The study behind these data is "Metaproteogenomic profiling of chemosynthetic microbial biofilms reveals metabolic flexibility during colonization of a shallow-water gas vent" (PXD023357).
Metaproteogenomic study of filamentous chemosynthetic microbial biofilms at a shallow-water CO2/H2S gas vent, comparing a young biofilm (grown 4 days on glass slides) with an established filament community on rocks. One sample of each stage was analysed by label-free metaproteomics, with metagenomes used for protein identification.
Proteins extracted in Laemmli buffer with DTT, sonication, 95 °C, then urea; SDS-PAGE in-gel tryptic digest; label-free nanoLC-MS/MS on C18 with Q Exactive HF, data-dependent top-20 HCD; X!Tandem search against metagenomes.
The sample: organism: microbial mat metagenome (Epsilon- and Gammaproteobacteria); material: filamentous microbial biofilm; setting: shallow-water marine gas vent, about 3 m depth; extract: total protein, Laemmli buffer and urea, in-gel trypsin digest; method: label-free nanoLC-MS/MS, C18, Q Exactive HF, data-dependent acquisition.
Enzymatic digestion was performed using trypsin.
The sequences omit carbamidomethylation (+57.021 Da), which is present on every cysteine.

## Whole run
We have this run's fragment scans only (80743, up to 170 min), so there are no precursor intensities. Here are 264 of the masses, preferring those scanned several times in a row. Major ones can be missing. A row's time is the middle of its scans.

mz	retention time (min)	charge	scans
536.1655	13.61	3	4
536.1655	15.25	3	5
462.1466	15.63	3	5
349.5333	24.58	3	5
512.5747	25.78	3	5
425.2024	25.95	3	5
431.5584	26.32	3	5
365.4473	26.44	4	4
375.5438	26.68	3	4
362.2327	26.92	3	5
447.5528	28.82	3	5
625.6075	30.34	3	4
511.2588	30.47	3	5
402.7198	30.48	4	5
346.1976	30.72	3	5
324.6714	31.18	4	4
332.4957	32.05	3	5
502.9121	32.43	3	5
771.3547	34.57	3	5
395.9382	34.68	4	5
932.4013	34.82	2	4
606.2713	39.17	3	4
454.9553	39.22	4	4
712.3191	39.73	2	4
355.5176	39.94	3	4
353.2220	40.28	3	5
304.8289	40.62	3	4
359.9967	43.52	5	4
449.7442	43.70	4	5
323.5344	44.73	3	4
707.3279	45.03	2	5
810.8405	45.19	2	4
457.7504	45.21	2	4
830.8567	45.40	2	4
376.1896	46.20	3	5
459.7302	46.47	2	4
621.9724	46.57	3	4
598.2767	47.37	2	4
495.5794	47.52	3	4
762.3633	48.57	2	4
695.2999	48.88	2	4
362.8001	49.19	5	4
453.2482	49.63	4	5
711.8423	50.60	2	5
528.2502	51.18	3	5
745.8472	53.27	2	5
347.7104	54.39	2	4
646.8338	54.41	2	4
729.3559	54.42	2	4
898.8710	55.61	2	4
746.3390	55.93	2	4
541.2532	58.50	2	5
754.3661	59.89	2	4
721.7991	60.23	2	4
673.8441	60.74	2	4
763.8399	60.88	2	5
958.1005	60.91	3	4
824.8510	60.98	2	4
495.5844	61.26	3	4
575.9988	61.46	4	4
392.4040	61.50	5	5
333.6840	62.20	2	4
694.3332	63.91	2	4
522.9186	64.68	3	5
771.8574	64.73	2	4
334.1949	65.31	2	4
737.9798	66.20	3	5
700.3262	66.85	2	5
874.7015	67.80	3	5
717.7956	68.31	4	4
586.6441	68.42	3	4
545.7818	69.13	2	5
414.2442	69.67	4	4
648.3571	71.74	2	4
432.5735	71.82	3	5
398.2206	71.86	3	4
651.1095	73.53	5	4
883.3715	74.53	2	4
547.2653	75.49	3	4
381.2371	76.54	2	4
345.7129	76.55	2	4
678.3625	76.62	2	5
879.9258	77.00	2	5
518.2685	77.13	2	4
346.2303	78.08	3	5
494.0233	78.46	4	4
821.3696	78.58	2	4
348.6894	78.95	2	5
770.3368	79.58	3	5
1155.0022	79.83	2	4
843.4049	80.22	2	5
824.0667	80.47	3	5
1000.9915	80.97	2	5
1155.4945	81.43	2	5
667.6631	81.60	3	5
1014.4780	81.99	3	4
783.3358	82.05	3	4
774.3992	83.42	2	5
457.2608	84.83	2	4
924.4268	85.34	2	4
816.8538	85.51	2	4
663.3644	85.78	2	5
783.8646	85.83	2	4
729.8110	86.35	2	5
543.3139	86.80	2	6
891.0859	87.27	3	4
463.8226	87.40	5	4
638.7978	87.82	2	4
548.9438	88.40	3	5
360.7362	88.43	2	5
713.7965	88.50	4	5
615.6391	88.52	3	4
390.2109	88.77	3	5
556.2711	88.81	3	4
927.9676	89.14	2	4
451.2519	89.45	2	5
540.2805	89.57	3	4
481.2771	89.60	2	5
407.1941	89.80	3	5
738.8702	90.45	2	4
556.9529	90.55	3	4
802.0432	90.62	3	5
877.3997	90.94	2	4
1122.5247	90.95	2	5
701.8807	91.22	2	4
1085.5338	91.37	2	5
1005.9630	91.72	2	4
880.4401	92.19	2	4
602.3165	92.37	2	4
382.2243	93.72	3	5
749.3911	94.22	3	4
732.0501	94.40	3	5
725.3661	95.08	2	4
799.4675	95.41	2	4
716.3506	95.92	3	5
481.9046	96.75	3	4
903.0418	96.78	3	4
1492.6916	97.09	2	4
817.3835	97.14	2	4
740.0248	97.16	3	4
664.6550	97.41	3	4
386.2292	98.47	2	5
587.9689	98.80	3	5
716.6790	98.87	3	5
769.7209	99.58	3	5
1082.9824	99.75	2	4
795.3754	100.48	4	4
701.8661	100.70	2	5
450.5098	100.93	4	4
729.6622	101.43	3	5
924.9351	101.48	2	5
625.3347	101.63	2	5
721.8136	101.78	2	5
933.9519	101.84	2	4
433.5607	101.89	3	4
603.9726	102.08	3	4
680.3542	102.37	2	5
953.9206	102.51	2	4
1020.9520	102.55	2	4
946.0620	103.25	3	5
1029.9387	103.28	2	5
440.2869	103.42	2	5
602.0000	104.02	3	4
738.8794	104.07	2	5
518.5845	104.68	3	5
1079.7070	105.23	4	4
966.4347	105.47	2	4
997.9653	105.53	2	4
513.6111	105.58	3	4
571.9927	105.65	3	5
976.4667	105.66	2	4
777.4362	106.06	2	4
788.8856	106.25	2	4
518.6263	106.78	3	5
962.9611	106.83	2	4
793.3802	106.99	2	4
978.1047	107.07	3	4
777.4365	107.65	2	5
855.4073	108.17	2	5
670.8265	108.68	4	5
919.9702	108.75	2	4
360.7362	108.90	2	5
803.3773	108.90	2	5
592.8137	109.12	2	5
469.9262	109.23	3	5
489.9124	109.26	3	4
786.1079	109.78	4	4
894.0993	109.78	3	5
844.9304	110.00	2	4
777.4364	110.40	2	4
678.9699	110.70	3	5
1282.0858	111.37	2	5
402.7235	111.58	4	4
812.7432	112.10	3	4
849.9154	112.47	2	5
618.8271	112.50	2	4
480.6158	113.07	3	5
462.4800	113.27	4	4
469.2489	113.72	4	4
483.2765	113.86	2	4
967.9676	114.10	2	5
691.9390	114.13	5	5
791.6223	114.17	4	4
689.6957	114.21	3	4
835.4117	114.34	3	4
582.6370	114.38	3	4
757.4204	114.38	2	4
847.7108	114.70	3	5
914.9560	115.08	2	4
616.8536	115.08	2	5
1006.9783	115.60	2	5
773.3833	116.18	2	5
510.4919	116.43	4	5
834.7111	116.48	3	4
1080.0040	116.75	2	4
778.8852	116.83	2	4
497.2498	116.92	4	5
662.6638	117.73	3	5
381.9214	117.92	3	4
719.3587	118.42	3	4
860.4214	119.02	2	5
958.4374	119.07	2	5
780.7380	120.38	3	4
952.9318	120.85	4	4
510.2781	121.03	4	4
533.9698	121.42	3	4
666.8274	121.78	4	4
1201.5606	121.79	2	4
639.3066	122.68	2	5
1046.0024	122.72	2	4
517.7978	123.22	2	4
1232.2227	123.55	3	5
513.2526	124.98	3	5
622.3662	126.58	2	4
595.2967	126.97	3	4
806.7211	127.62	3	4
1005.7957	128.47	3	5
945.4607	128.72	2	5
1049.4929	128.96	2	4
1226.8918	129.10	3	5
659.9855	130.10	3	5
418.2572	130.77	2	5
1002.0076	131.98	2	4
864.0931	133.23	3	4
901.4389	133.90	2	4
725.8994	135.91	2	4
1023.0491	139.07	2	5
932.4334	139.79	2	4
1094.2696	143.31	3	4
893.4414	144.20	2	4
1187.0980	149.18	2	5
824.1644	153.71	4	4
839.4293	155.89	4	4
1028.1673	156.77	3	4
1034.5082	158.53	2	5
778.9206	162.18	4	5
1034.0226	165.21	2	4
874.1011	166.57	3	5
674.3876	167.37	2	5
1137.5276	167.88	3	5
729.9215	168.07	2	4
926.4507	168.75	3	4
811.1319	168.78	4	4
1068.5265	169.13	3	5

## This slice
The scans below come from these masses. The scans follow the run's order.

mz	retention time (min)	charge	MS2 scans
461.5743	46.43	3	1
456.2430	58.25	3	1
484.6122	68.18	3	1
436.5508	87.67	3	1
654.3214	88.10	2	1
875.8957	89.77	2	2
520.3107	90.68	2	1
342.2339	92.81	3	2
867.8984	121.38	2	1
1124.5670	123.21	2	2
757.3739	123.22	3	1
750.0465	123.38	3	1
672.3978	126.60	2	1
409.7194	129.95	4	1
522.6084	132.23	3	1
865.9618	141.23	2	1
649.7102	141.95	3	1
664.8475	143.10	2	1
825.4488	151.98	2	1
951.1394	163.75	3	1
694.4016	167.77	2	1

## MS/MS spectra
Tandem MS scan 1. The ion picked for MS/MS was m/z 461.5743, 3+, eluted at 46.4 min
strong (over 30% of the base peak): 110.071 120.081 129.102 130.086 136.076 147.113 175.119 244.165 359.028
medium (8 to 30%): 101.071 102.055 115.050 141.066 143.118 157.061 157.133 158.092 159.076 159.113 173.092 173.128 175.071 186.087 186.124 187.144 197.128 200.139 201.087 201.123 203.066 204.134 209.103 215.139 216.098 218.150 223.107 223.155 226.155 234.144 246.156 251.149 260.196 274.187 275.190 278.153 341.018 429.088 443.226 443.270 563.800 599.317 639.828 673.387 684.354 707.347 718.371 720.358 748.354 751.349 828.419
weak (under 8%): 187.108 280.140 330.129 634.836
Assigned peaks: 102.06 -> Imm-E; 110.07 -> Imm-H; 129.10 -> y1-H2O; 130.09 -> y1-NH3; 147.11 -> y1; 158.09 -> a2; 186.09 -> b2; 226.16 -> y2-H2O; 244.17 -> y2; 280.14 -> int(AAH); 563.80 -> y9 2+; 599.32 -> y10 2+; 634.84 -> y11 2+; 684.35 -> y6-CH4SO; 748.35 -> y6
Ranking: {"NAAHLKDELM[+15.9949]PK": 0.99}

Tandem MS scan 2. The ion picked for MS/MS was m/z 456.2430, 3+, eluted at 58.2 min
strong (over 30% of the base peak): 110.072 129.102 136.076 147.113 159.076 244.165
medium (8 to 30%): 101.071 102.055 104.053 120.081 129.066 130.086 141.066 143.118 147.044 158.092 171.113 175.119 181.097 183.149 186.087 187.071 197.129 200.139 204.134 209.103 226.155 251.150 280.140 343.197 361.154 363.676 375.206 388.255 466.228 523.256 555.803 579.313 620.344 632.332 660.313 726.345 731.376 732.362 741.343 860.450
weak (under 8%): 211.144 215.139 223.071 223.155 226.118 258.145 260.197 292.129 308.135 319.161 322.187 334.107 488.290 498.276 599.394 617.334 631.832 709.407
Against scan 1, the neutral mass is about 15.99 Da lighter. The peaks in common include that scan's b2, y1 and y2. Moved by the same mass, divided by the ion's charge: that scan's y6 to 732.36, y9 2+ to 555.80.
Assigned peaks: 102.06 -> Imm-E; 104.05 -> Imm-M; 110.07 -> Imm-H; 129.10 -> y1-H2O; 130.09 -> y1-NH3; 147.11 -> y1; 158.09 -> a2; 186.09 -> b2; 226.16 -> y2-H2O; 244.17 -> y2; 280.14 -> int(AAH); 322.19 -> int(AHL); 375.21 -> y3; 488.29 -> y4; 555.80 -> y9 2+; 617.33 -> y5; 732.36 -> y6; 860.45 -> y7
Ranking: {"NAAHLKDELMPK": 0.99}

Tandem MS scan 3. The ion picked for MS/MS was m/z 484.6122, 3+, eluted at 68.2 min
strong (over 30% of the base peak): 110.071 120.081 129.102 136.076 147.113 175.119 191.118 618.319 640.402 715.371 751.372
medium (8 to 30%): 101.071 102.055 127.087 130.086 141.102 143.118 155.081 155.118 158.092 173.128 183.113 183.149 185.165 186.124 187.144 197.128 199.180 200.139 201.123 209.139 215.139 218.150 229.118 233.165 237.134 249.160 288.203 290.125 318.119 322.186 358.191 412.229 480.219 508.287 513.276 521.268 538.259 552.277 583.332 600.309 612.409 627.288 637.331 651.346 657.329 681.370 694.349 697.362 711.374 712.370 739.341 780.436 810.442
Assigned peaks: 102.06 -> Imm-E; 158.09 -> y1-NH3; 175.12 -> y1; 358.19 -> y7 2+; 521.27 -> y5; 600.31 -> y6-H2O; 612.41 -> a6; 618.32 -> y6; 640.40 -> b6; 697.36 -> y7-H2O; 715.37 -> y7
Ranking: {"KIEVLGPPPTSGTR": 0.90}

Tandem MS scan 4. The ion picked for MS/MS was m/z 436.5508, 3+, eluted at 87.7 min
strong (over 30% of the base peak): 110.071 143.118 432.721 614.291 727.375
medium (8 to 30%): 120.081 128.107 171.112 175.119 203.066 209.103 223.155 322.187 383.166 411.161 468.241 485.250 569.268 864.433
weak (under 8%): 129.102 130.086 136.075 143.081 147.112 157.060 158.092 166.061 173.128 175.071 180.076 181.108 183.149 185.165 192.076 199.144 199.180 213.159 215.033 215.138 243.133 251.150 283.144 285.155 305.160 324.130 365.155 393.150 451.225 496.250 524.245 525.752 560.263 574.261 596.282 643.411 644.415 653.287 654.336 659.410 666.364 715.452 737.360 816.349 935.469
Assigned peaks: 110.07 -> Imm-H; 120.08 -> Imm-F; 136.08 -> Imm-Y; 143.12 -> a2; 158.09 -> y1-NH3; 171.11 -> b2; 175.07 -> int(SD-CO); 175.12 -> y1; 181.11 -> int(AH-CO); 203.07 -> int(SD); 209.10 -> int(AH); 215.14 -> int(IE-CO); 223.16 -> int(HI-CO); 243.13 -> int(IE); 251.15 -> int(HI); 305.16 -> y2-NH3; 322.19 -> y2; 324.13 -> int(DAH); 411.16 -> int(SDAH); 432.72 -> y6 2+; 468.24 -> y7 2+; 485.25 -> y3; 525.75 -> y8 2+; 560.26 -> y9-H2O 2+; 569.27 -> y9 2+; 596.28 -> y4-H2O; 614.29 -> y4; 727.38 -> y5; 864.43 -> y6; 935.47 -> y7
Ranking: {"GLSDAHIEYFR": 0.99}

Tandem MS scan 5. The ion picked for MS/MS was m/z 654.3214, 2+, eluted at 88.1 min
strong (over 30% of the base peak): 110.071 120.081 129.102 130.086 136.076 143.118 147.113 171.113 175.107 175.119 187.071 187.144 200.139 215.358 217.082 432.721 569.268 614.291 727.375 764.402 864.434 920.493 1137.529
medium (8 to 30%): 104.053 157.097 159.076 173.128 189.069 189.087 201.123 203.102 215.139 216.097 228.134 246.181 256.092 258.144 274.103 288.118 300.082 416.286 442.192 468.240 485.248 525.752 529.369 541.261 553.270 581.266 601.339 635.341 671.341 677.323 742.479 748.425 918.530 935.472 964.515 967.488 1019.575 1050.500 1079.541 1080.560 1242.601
Same neutral mass as scan 4, in a different charge state and at about the same time. Shared peaks include that scan's y4, y5, y6, y6 2+, y7, y7 2+, y8 2+ and y9 2+.
Assigned peaks: 110.07 -> Imm-H; 120.08 -> Imm-F; 136.08 -> Imm-Y; 143.12 -> a2; 159.08 -> int(DA-CO); 171.11 -> b2; 173.13 -> int(LS-CO); 175.12 -> y1; 187.07 -> int(DA); 201.12 -> int(LS); 256.09 -> int(SDA-H2O); 258.14 -> b3; 274.10 -> int(SDA); 432.72 -> y6 2+; 468.24 -> y7 2+; 485.25 -> y3; 525.75 -> y8 2+; 553.27 -> a6; 569.27 -> y9 2+; 581.27 -> b6; 614.29 -> y4; 727.38 -> y5; 864.43 -> y6; 935.47 -> y7; 1050.50 -> y8; 1137.53 -> y9
Ranking: {"GLSDAHIEYFR": 0.99}

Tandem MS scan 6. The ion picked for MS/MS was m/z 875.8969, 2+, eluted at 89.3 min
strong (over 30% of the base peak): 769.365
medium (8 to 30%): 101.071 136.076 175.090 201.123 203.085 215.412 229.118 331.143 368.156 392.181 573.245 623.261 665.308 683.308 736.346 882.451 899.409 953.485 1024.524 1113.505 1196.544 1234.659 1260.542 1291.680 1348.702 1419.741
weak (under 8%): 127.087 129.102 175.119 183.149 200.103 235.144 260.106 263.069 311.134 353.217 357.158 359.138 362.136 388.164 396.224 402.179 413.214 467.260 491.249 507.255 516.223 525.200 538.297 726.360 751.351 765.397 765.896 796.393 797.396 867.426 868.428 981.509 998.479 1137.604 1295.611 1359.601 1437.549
Assigned peaks: 129.10 -> y1-H2O; 136.08 -> Imm-Y; 201.12 -> a2; 229.12 -> b2; 362.14 -> int(VM[+15.9949]D); 392.18 -> b3; 491.25 -> b4; 525.20 -> int(YVM[+15.9949]D); 665.31 -> y7; 736.35 -> y8; 899.41 -> y9; 998.48 -> y10; 1113.51 -> y11; 1196.54 -> y12-CH4SO; 1260.54 -> y12; 1295.61 -> y13-CH4SO; 1359.60 -> y13
Ranking: {"DIYVM[+15.9949]DVYAGSSEASK": 0.99}

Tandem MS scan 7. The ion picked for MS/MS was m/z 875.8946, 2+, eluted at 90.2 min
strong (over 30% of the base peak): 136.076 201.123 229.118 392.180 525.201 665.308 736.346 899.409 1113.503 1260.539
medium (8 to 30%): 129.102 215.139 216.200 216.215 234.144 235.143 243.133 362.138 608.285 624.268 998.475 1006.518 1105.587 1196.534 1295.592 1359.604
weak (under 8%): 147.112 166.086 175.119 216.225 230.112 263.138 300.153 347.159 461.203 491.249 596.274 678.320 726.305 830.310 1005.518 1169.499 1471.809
Same precursor as scan 6. The peaks in common include that scan's b4, y7, y8, y9, y10, y11, y12 and y13.
Assigned peaks: 129.10 -> y1-H2O; 136.08 -> Imm-Y; 147.11 -> y1; 201.12 -> a2; 229.12 -> b2; 234.14 -> y2; 235.14 -> int(YV-CO); 263.14 -> int(YV); 362.14 -> int(VM[+15.9949]D); 392.18 -> b3; 461.20 -> int(VM[+15.9949]DV); 491.25 -> b4; 525.20 -> int(YVM[+15.9949]D); 608.29 -> y6; 665.31 -> y7; 736.35 -> y8; 899.41 -> y9; 998.48 -> y10; 1113.50 -> y11; 1196.53 -> y12-CH4SO; 1260.54 -> y12; 1359.60 -> y13
Ranking: {"DIYVM[+15.9949]DVYAGSSEASK": 0.99}

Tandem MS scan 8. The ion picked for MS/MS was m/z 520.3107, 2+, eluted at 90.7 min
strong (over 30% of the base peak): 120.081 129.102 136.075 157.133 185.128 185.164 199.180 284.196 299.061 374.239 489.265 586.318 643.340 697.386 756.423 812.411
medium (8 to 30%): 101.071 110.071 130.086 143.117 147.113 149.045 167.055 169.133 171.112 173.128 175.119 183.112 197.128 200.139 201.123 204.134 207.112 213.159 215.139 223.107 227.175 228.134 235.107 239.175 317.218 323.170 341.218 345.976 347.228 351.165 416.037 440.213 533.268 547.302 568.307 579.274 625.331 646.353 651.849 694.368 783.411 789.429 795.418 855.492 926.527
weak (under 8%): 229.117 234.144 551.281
Assigned peaks: 129.10 -> y1-H2O; 130.09 -> y1-NH3; 147.11 -> y1; 157.13 -> a2; 185.13 -> b2; 204.13 -> y2; 228.13 -> int(GIG); 284.20 -> b3; 317.22 -> y3; 341.22 -> int(AVLG); 374.24 -> y4; 440.21 -> int(PN[+0.9840]GIG); 489.27 -> y5; 586.32 -> y6; 643.34 -> y7; 756.42 -> y8; 855.49 -> y9; 926.53 -> y10
Ranking: {"LAVLGPN[+0.9840]GIGK": 0.99}

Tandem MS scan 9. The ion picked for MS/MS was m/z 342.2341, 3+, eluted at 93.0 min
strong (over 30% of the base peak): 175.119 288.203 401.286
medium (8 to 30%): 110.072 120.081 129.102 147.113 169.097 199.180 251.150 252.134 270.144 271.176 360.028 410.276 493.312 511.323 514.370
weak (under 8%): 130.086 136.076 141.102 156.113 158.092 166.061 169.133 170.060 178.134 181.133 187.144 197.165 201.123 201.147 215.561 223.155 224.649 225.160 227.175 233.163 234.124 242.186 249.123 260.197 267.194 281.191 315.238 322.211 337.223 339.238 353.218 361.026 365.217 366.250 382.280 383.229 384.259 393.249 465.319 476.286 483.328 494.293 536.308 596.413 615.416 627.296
Assigned peaks: 141.10 -> int(PA-CO); 158.09 -> y1-NH3; 169.10 -> int(PA); 175.12 -> y1; 199.18 -> int(IL-CO); 201.15 -> y3 2+; 225.16 -> b2-NH3; 227.18 -> int(IL); 242.19 -> b2; 252.13 -> int(PAT-H2O); 270.14 -> int(PAT); 271.18 -> y2-NH3; 288.20 -> y2; 322.21 -> b3-NH3; 339.24 -> b3; 382.28 -> a4; 383.23 -> int(LPAT); 384.26 -> y3-NH3; 393.25 -> b4-NH3; 401.29 -> y3; 410.28 -> b4; 483.33 -> a5; 493.31 -> b5-H2O; 494.29 -> b5-NH3; 511.32 -> b5; 514.37 -> y4; 615.42 -> y5
Ranking: {"KLPATILLR": 0.99}

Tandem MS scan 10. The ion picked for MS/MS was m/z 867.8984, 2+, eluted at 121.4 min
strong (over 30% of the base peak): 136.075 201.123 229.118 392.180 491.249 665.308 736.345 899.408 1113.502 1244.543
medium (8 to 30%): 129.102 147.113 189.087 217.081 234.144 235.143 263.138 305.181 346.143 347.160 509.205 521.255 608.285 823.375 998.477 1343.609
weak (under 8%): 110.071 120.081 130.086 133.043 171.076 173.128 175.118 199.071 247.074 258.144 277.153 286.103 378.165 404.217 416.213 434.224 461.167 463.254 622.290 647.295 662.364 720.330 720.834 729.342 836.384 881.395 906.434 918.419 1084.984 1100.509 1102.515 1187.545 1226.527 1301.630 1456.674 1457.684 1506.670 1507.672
Compared with scan 7, the neutral mass is about 15.99 Da lighter. Shared peaks include scan 7's y1, y2, y6, y7, y8, y9, y10 and y11. Moved by the same mass: scan 7's y12 to 1244.54, y13 to 1343.61.
Assigned peaks: 129.10 -> y1-H2O; 130.09 -> y1-NH3; 136.08 -> Imm-Y; 147.11 -> y1; 189.09 -> int(SE-CO); 199.07 -> int(SE-H2O); 201.12 -> a2; 217.08 -> int(SE); 229.12 -> b2; 234.14 -> y2; 235.14 -> int(YV-CO); 247.07 -> int(MD); 263.14 -> int(YV); 277.15 -> int(IY); 305.18 -> y3; 346.14 -> int(VMD); 378.17 -> int(DVY); 392.18 -> b3; 416.21 -> y4-H2O; 434.22 -> y4; 463.25 -> a4; 491.25 -> b4; 509.21 -> int(YVMD); 521.26 -> y5; 608.29 -> y6; 622.29 -> b5; 647.30 -> y7-H2O; 665.31 -> y7; 736.35 -> y8; 836.38 -> b7; 881.40 -> y9-H2O; 899.41 -> y9; 998.48 -> y10; 1113.50 -> y11; 1226.53 -> y12-H2O; 1244.54 -> y12; 1343.61 -> y13; 1506.67 -> y14; 1507.67 -> y14 iso1
Ranking: {"DIYVMDVYAGSSEASK": 0.99}

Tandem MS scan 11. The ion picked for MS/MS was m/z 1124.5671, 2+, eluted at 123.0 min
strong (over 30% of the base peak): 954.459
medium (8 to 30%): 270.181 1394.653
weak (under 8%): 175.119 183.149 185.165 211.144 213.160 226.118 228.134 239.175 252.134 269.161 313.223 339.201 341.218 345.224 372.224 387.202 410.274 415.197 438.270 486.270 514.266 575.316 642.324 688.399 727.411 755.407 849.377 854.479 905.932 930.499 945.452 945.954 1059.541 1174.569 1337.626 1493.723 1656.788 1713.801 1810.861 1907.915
Assigned peaks: 175.12 -> y1; 185.17 -> a2; 213.16 -> b2; 226.12 -> int(GAP); 228.13 -> int(VGA); 252.13 -> int(PPG); 270.18 -> b3; 313.22 -> a4; 341.22 -> b4; 345.22 -> y3; 410.27 -> a5; 415.20 -> int(PPGY); 438.27 -> b5; 514.27 -> int(PPGYV); 575.32 -> y5; 688.40 -> y6; 727.41 -> a8; 755.41 -> b8; 854.48 -> b9; 905.93 -> y17 2+; 930.50 -> y9; 945.45 -> y18-H2O 2+; 945.95 -> y18-NH3 2+; 954.46 -> y18 2+; 1059.54 -> y10; 1174.57 -> y11; 1337.63 -> y12; 1394.65 -> y13; 1493.72 -> y14; 1656.79 -> y15; 1713.80 -> y16; 1810.86 -> y17; 1907.92 -> y18
Ranking: {"LVGAPPGYVGYDEGGQLTEAVR": 0.99}

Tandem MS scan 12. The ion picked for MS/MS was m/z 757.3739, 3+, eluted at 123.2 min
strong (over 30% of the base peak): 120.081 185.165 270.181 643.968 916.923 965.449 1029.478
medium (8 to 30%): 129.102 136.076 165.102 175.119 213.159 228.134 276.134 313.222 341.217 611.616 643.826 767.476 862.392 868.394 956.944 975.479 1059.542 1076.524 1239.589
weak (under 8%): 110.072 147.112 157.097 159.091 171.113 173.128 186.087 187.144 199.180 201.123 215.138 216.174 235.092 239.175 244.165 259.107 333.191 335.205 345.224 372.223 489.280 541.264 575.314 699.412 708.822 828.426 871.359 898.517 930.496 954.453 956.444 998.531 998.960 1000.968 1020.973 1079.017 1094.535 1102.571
Against scan 11, this peptide measures about 21.98 Da heavier. The peaks in common include scan 11's b2, b3, b4, y1, y3, y5, y9 and y10. Moved by the same mass, divided by the ion's charge: scan 11's y17 2+ to 916.92, y18 2+ to 965.45.
Assigned peaks: 129.10 -> int(VG-CO); 136.08 -> Imm-Y; 157.10 -> int(VG); 171.11 -> int(AV); 175.12 -> y1; 185.17 -> a2; 186.09 -> int(GQ); 187.14 -> int(LT-CO); 213.16 -> b2; 215.14 -> int(LT); 228.13 -> int(VGA); 270.18 -> b3; 313.22 -> a4; 341.22 -> b4; 345.22 -> y3; 575.31 -> y5; 708.82 -> y13 2+; 868.39 -> y16 2+; 916.92 -> y17 2+; 930.50 -> y9; 956.44 -> y18-H2O 2+; 956.94 -> y18-NH3 2+; 965.45 -> y18 2+; 1000.97 -> y19 2+; 1020.97 -> y20-NH3 2+; 1029.48 -> y20 2+; 1059.54 -> y10; 1079.02 -> y21 2+
Ranking: {"LVGAPPGYVGYDEGGQLTEAVR with a sodium ion in place of a proton (+21.982 Da) (unlocalised)": 0.90}

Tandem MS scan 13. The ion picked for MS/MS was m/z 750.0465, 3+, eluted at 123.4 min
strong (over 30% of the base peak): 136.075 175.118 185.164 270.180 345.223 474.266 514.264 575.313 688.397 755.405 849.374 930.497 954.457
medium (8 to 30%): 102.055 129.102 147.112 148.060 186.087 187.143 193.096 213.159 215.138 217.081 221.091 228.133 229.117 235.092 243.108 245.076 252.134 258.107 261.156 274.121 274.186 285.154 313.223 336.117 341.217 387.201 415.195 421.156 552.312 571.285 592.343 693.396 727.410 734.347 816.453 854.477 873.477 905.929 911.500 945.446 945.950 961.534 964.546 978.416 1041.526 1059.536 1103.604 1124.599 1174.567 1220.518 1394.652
Same neutral mass as scan 11, in a different charge state and at about the same time. Shared peaks include that scan's y5, y6, y9, y10, y11, y13, y17 2+ and y18 2+.
Assigned peaks: 102.06 -> Imm-E; 136.08 -> Imm-Y; 175.12 -> y1; 185.16 -> a2; 186.09 -> int(GQ); 187.14 -> int(LT-CO); 193.10 -> int(GY-CO); 213.16 -> b2; 215.14 -> int(LT); 217.08 -> int(DE-CO); 221.09 -> int(GY); 228.13 -> int(VGA); 243.11 -> int(GGQ); 245.08 -> int(DE); 252.13 -> int(PPG); 270.18 -> b3; 274.19 -> y2; 313.22 -> a4; 336.12 -> int(GYD); 341.22 -> b4; 345.22 -> y3; 415.20 -> int(PPGY); 474.27 -> y4; 514.26 -> int(PPGYV); 571.29 -> int(PPGYVG); 575.31 -> y5; 592.34 -> b7; 688.40 -> y6; 727.41 -> a8; 755.41 -> b8; 816.45 -> y7; 854.48 -> b9; 873.48 -> y8; 905.93 -> y17 2+; 911.50 -> b10; 930.50 -> y9; 945.45 -> y18-H2O 2+; 945.95 -> y18-NH3 2+; 954.46 -> y18 2+; 1041.53 -> y10-H2O; 1059.54 -> y10; 1174.57 -> y11; 1394.65 -> y13
Ranking: {"LVGAPPGYVGYDEGGQLTEAVR": 0.99}

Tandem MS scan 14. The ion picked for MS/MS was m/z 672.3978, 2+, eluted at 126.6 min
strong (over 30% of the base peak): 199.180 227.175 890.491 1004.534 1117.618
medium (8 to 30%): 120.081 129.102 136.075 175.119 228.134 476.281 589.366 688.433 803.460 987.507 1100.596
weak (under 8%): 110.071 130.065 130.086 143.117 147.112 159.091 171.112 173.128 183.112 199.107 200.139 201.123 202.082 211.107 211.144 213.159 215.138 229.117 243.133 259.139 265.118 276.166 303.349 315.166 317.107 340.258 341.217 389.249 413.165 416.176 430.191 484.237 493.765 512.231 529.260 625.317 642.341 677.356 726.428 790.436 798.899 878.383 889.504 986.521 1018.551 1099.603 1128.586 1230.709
Assigned peaks: 173.13 -> int(IS-CO); 175.12 -> y1; 183.11 -> int(IS-H2O); 199.18 -> a2; 200.14 -> int(LN-CO); 201.12 -> int(IS); 202.08 -> int(NS); 213.16 -> int(VI); 215.14 -> int(IT); 227.18 -> b2; 228.13 -> int(LN); 259.14 -> y2-NH3; 276.17 -> y2; 315.17 -> int(LNS); 317.11 -> int(NSD); 340.26 -> b3; 341.22 -> int(ILN); 389.25 -> y3; 416.18 -> int(NSDV); 430.19 -> int(LNSD); 476.28 -> y4; 493.77 -> y9-H2O 2+; 589.37 -> y5; 688.43 -> y6; 803.46 -> y7; 890.49 -> y8; 986.52 -> y9-H2O; 987.51 -> y9-NH3; 1004.53 -> y9; 1099.60 -> y10-H2O; 1100.60 -> y10-NH3; 1117.62 -> y10; 1230.71 -> y11
Ranking: {"IILNSDVISITR": 0.99}

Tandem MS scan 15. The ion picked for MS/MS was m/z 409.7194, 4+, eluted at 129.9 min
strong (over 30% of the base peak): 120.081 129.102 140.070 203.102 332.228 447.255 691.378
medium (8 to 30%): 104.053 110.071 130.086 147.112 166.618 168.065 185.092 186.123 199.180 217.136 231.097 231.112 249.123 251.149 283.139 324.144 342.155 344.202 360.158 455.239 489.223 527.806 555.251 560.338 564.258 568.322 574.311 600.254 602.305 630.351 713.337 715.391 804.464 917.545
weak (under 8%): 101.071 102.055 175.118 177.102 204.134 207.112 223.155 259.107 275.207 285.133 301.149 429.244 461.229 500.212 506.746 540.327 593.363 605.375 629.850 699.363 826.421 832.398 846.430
Assigned peaks: 104.05 -> Imm-M; 110.07 -> Imm-H; 120.08 -> Imm-F; 129.10 -> y1-H2O; 130.09 -> y1-NH3; 147.11 -> y1; 166.62 -> y3 2+; 186.12 -> int(GK); 203.10 -> a2; 223.16 -> int(HL-CO); 231.10 -> b2; 251.15 -> int(HL); 275.21 -> y2; 285.13 -> int(FH); 301.15 -> int(DGK); 332.23 -> y3; 342.16 -> int(GFH); 360.16 -> b6 2+; 429.24 -> y4-H2O; 447.26 -> y4; 455.24 -> int(GFHL); 489.22 -> int(FGFH); 527.81 -> y9 2+; 560.34 -> y5; 629.85 -> y11 2+; 691.38 -> y6; 804.46 -> y7; 832.40 -> b7; 917.55 -> y8
Ranking: {"TQ[+0.9840]FGFHLIMLDGKK": 0.98}

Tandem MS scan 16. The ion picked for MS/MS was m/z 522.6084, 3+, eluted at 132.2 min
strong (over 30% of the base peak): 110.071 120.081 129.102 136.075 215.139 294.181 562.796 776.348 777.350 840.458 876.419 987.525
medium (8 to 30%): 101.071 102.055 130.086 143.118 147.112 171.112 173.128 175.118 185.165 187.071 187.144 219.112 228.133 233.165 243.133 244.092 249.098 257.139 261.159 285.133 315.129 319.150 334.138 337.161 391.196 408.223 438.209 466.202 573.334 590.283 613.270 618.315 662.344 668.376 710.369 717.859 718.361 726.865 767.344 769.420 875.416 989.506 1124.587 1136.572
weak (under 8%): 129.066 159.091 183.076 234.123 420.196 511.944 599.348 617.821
Assigned peaks: 101.07 -> Imm-Q; 102.06 -> Imm-E; 110.07 -> Imm-H; 120.08 -> Imm-F; 129.10 -> y1-H2O; 130.09 -> y1-NH3; 147.11 -> y1; 215.14 -> a2; 219.11 -> int(FA); 228.13 -> int(LN); 243.13 -> b2; 257.14 -> int(HF-CO); 261.16 -> y4 2+; 285.13 -> int(HF); 294.18 -> y2; 337.16 -> int(AQH); 391.20 -> y3-NH3; 408.22 -> y3; 466.20 -> int(EAQH); 562.80 -> y9 2+; 617.82 -> y10-H2O 2+; 618.32 -> y10-NH3 2+; 662.34 -> y11 2+; 668.38 -> y5; 717.86 -> y12-H2O 2+; 718.36 -> y12-H2O 2+ iso1; 726.87 -> y12 2+; 769.42 -> y6; 840.46 -> y7; 987.53 -> y8; 1124.59 -> y9
Ranking: {"IEAQHFATFLNFK": 0.99}

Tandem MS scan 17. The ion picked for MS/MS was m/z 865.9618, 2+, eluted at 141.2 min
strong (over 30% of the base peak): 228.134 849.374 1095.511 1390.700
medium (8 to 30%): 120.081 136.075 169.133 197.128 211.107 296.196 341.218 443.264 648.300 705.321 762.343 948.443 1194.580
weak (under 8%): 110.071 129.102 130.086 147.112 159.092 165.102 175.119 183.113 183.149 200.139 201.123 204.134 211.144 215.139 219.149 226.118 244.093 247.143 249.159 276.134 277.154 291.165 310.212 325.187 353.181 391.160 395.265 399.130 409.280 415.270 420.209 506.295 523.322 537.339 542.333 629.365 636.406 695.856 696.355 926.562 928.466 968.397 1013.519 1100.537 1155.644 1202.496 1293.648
Assigned peaks: 120.08 -> Imm-F; 129.10 -> y1-H2O; 130.09 -> y1-NH3; 147.11 -> y1; 169.13 -> int(PV-CO); 183.15 -> int(IP-CO); 197.13 -> int(PV); 200.14 -> a2; 204.13 -> y2; 211.11 -> b2-NH3; 211.14 -> int(IP); 219.15 -> int(VF-CO); 228.13 -> b2; 247.14 -> int(VF); 291.17 -> y3; 296.20 -> int(PVV); 310.21 -> int(IPV); 325.19 -> int(NIP); 341.22 -> b3; 409.28 -> int(IPVV); 420.21 -> y4; 443.26 -> int(PVVF); 537.34 -> b5; 542.33 -> int(PVVFV); 629.37 -> int(PVVFVS); 636.41 -> b6; 648.30 -> y6; 695.86 -> y14 2+; 696.36 -> y14 2+ iso1; 705.32 -> y7; 762.34 -> y8; 849.37 -> y9; 948.44 -> y10; 1095.51 -> y11; 1194.58 -> y12; 1293.65 -> y13; 1390.70 -> y14
Ranking: {"LNIPVVFVSGGPMESGK": 0.99}

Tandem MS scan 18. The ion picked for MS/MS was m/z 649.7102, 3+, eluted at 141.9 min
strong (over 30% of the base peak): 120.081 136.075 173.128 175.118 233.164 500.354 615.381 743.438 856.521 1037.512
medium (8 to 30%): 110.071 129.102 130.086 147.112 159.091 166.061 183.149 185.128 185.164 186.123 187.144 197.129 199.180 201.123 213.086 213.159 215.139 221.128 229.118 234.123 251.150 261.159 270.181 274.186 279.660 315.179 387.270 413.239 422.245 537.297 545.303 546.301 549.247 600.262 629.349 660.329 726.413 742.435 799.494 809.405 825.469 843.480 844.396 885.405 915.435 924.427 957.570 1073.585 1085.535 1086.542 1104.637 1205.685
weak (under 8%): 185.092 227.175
Assigned peaks: 110.07 -> Imm-H; 120.08 -> Imm-F; 175.12 -> y1; 185.13 -> int(AL); 185.16 -> int(IV-CO); 187.14 -> int(LT-CO); 197.13 -> int(LT-H2O); 199.18 -> int(II-CO); 201.12 -> int(DI-CO); 213.16 -> int(IV); 215.14 -> int(LT); 227.18 -> int(II); 229.12 -> int(DI); 251.15 -> b2; 274.19 -> y2; 279.66 -> b5 2+; 315.18 -> b6 2+; 387.27 -> y3; 413.24 -> b8-H2O 2+; 422.25 -> b8 2+; 500.35 -> y4; 537.30 -> b10-H2O 2+; 546.30 -> b10 2+; 615.38 -> y5; 629.35 -> b6; 726.41 -> y6-NH3; 742.44 -> b7; 743.44 -> y6; 825.47 -> b8-H2O; 843.48 -> b8; 856.52 -> y7; 957.57 -> y8; 1073.59 -> b10-H2O; 1104.64 -> y9; 1205.69 -> y10
Ranking: {"LHIGHALTFTLQDIIVR": 0.99}

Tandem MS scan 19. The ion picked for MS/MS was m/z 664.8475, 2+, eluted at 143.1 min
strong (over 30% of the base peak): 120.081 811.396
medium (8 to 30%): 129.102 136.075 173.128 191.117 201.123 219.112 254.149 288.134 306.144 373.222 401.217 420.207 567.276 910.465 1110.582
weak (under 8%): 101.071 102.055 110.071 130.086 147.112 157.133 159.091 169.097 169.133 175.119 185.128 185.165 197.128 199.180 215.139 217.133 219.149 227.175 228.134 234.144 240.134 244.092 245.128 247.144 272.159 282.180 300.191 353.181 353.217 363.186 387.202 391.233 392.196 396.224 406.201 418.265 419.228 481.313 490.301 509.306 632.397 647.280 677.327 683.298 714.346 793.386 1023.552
Assigned peaks: 102.06 -> Imm-E; 120.08 -> Imm-F; 129.10 -> y1-H2O; 130.09 -> y1-NH3; 147.11 -> y1; 169.13 -> int(VP-CO); 173.13 -> int(SL-CO); 191.12 -> a2; 197.13 -> int(VP); 201.12 -> int(SL); 217.13 -> int(PF-CO); 219.11 -> b2; 245.13 -> int(PF); 254.15 -> int(ASL-H2O); 272.16 -> int(ASL); 282.18 -> int(SLV-H2O); 288.13 -> b3-H2O; 300.19 -> int(SLV); 306.14 -> b3; 363.19 -> y3; 391.23 -> a4; 392.20 -> int(PFF); 401.22 -> b4-H2O; 406.20 -> y7 2+; 419.23 -> b4; 420.21 -> y4; 567.28 -> y5; 714.35 -> y6; 793.39 -> y7-H2O; 811.40 -> y7; 910.47 -> y8; 1023.55 -> y9; 1110.58 -> y10
Ranking: {"FASLVPFFGSEK": 0.99}

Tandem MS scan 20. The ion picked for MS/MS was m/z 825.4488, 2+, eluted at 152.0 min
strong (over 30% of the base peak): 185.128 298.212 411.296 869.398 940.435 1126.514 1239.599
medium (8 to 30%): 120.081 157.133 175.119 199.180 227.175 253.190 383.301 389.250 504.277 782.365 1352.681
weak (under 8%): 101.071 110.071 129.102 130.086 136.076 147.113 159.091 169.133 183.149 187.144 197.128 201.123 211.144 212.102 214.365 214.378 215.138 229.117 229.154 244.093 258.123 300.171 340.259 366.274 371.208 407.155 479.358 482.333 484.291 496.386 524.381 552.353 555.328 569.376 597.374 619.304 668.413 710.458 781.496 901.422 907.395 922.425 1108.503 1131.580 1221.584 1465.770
Assigned peaks: 136.08 -> Imm-Y; 157.13 -> a2; 159.09 -> Imm-W; 175.12 -> y1; 185.13 -> b2; 187.14 -> int(TI-CO); 197.13 -> int(TI-H2O); 199.18 -> int(LL-CO); 215.14 -> int(TI); 227.18 -> int(LL); 258.12 -> int(WA); 298.21 -> b3; 300.17 -> int(IW); 340.26 -> int(LLL); 371.21 -> int(IWA); 383.30 -> a4; 389.25 -> y3; 411.30 -> b4; 484.29 -> int(LIWA); 496.39 -> a5; 504.28 -> y4; 524.38 -> b5; 619.30 -> y5; 710.46 -> b6; 781.50 -> b7; 782.37 -> y6; 869.40 -> y7; 922.43 -> y8-H2O; 940.44 -> y8; 1108.50 -> y9-H2O; 1126.51 -> y9; 1221.58 -> y10-H2O; 1239.60 -> y10; 1352.68 -> y11; 1465.77 -> y12
Ranking: {"ALLLIWASYDDTIR": 0.99}

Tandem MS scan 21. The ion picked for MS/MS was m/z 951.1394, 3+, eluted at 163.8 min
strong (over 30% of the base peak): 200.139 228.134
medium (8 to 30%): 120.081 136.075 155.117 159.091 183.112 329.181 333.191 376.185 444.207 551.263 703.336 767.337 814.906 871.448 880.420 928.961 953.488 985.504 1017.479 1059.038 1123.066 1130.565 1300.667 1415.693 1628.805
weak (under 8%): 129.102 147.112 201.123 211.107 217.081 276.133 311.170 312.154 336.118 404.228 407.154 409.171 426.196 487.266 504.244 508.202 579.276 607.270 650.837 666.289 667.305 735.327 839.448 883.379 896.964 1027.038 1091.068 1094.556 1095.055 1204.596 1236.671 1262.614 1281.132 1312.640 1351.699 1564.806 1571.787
Assigned peaks: no assignments
Ranking: unassigned

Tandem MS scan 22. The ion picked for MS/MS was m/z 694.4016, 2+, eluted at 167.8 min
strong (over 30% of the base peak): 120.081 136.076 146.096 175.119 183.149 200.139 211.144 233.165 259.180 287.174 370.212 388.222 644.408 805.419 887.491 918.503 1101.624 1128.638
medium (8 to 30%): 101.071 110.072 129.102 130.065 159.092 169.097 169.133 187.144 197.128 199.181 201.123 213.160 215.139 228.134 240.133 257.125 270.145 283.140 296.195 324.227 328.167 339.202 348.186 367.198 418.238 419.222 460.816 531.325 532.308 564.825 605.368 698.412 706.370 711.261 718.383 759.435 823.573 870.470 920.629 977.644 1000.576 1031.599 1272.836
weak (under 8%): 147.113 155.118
Assigned peaks: no assignments
Ranking: unknown

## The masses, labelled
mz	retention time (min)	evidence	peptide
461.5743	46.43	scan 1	NAAHLKDELM[+15.9949]PK
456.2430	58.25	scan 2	NAAHLKDELMPK
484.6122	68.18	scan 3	KIEVLGPPPTSGTR
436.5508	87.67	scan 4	GLSDAHIEYFR
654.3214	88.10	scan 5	GLSDAHIEYFR
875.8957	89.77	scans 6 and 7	DIYVM[+15.9949]DVYAGSSEASK
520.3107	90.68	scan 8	LAVLGPN[+0.9840]GIGK
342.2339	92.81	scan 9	KLPATILLR
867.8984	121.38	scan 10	DIYVMDVYAGSSEASK
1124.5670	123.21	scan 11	LVGAPPGYVGYDEGGQLTEAVR
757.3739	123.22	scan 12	LVGAPPGYVGYDEGGQLTEAVR plus a sodium ion in place of a proton (+21.982 Da), site not determined
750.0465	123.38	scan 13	LVGAPPGYVGYDEGGQLTEAVR
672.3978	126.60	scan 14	IILNSDVISITR
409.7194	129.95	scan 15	TQ[+0.9840]FGFHLIMLDGKK
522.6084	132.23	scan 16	IEAQHFATFLNFK
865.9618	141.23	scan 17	LNIPVVFVSGGPMESGK
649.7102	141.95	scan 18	LHIGHALTFTLQDIIVR
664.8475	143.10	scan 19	FASLVPFFGSEK
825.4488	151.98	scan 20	ALLLIWASYDDTIR
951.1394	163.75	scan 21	unassigned
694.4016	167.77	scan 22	unassigned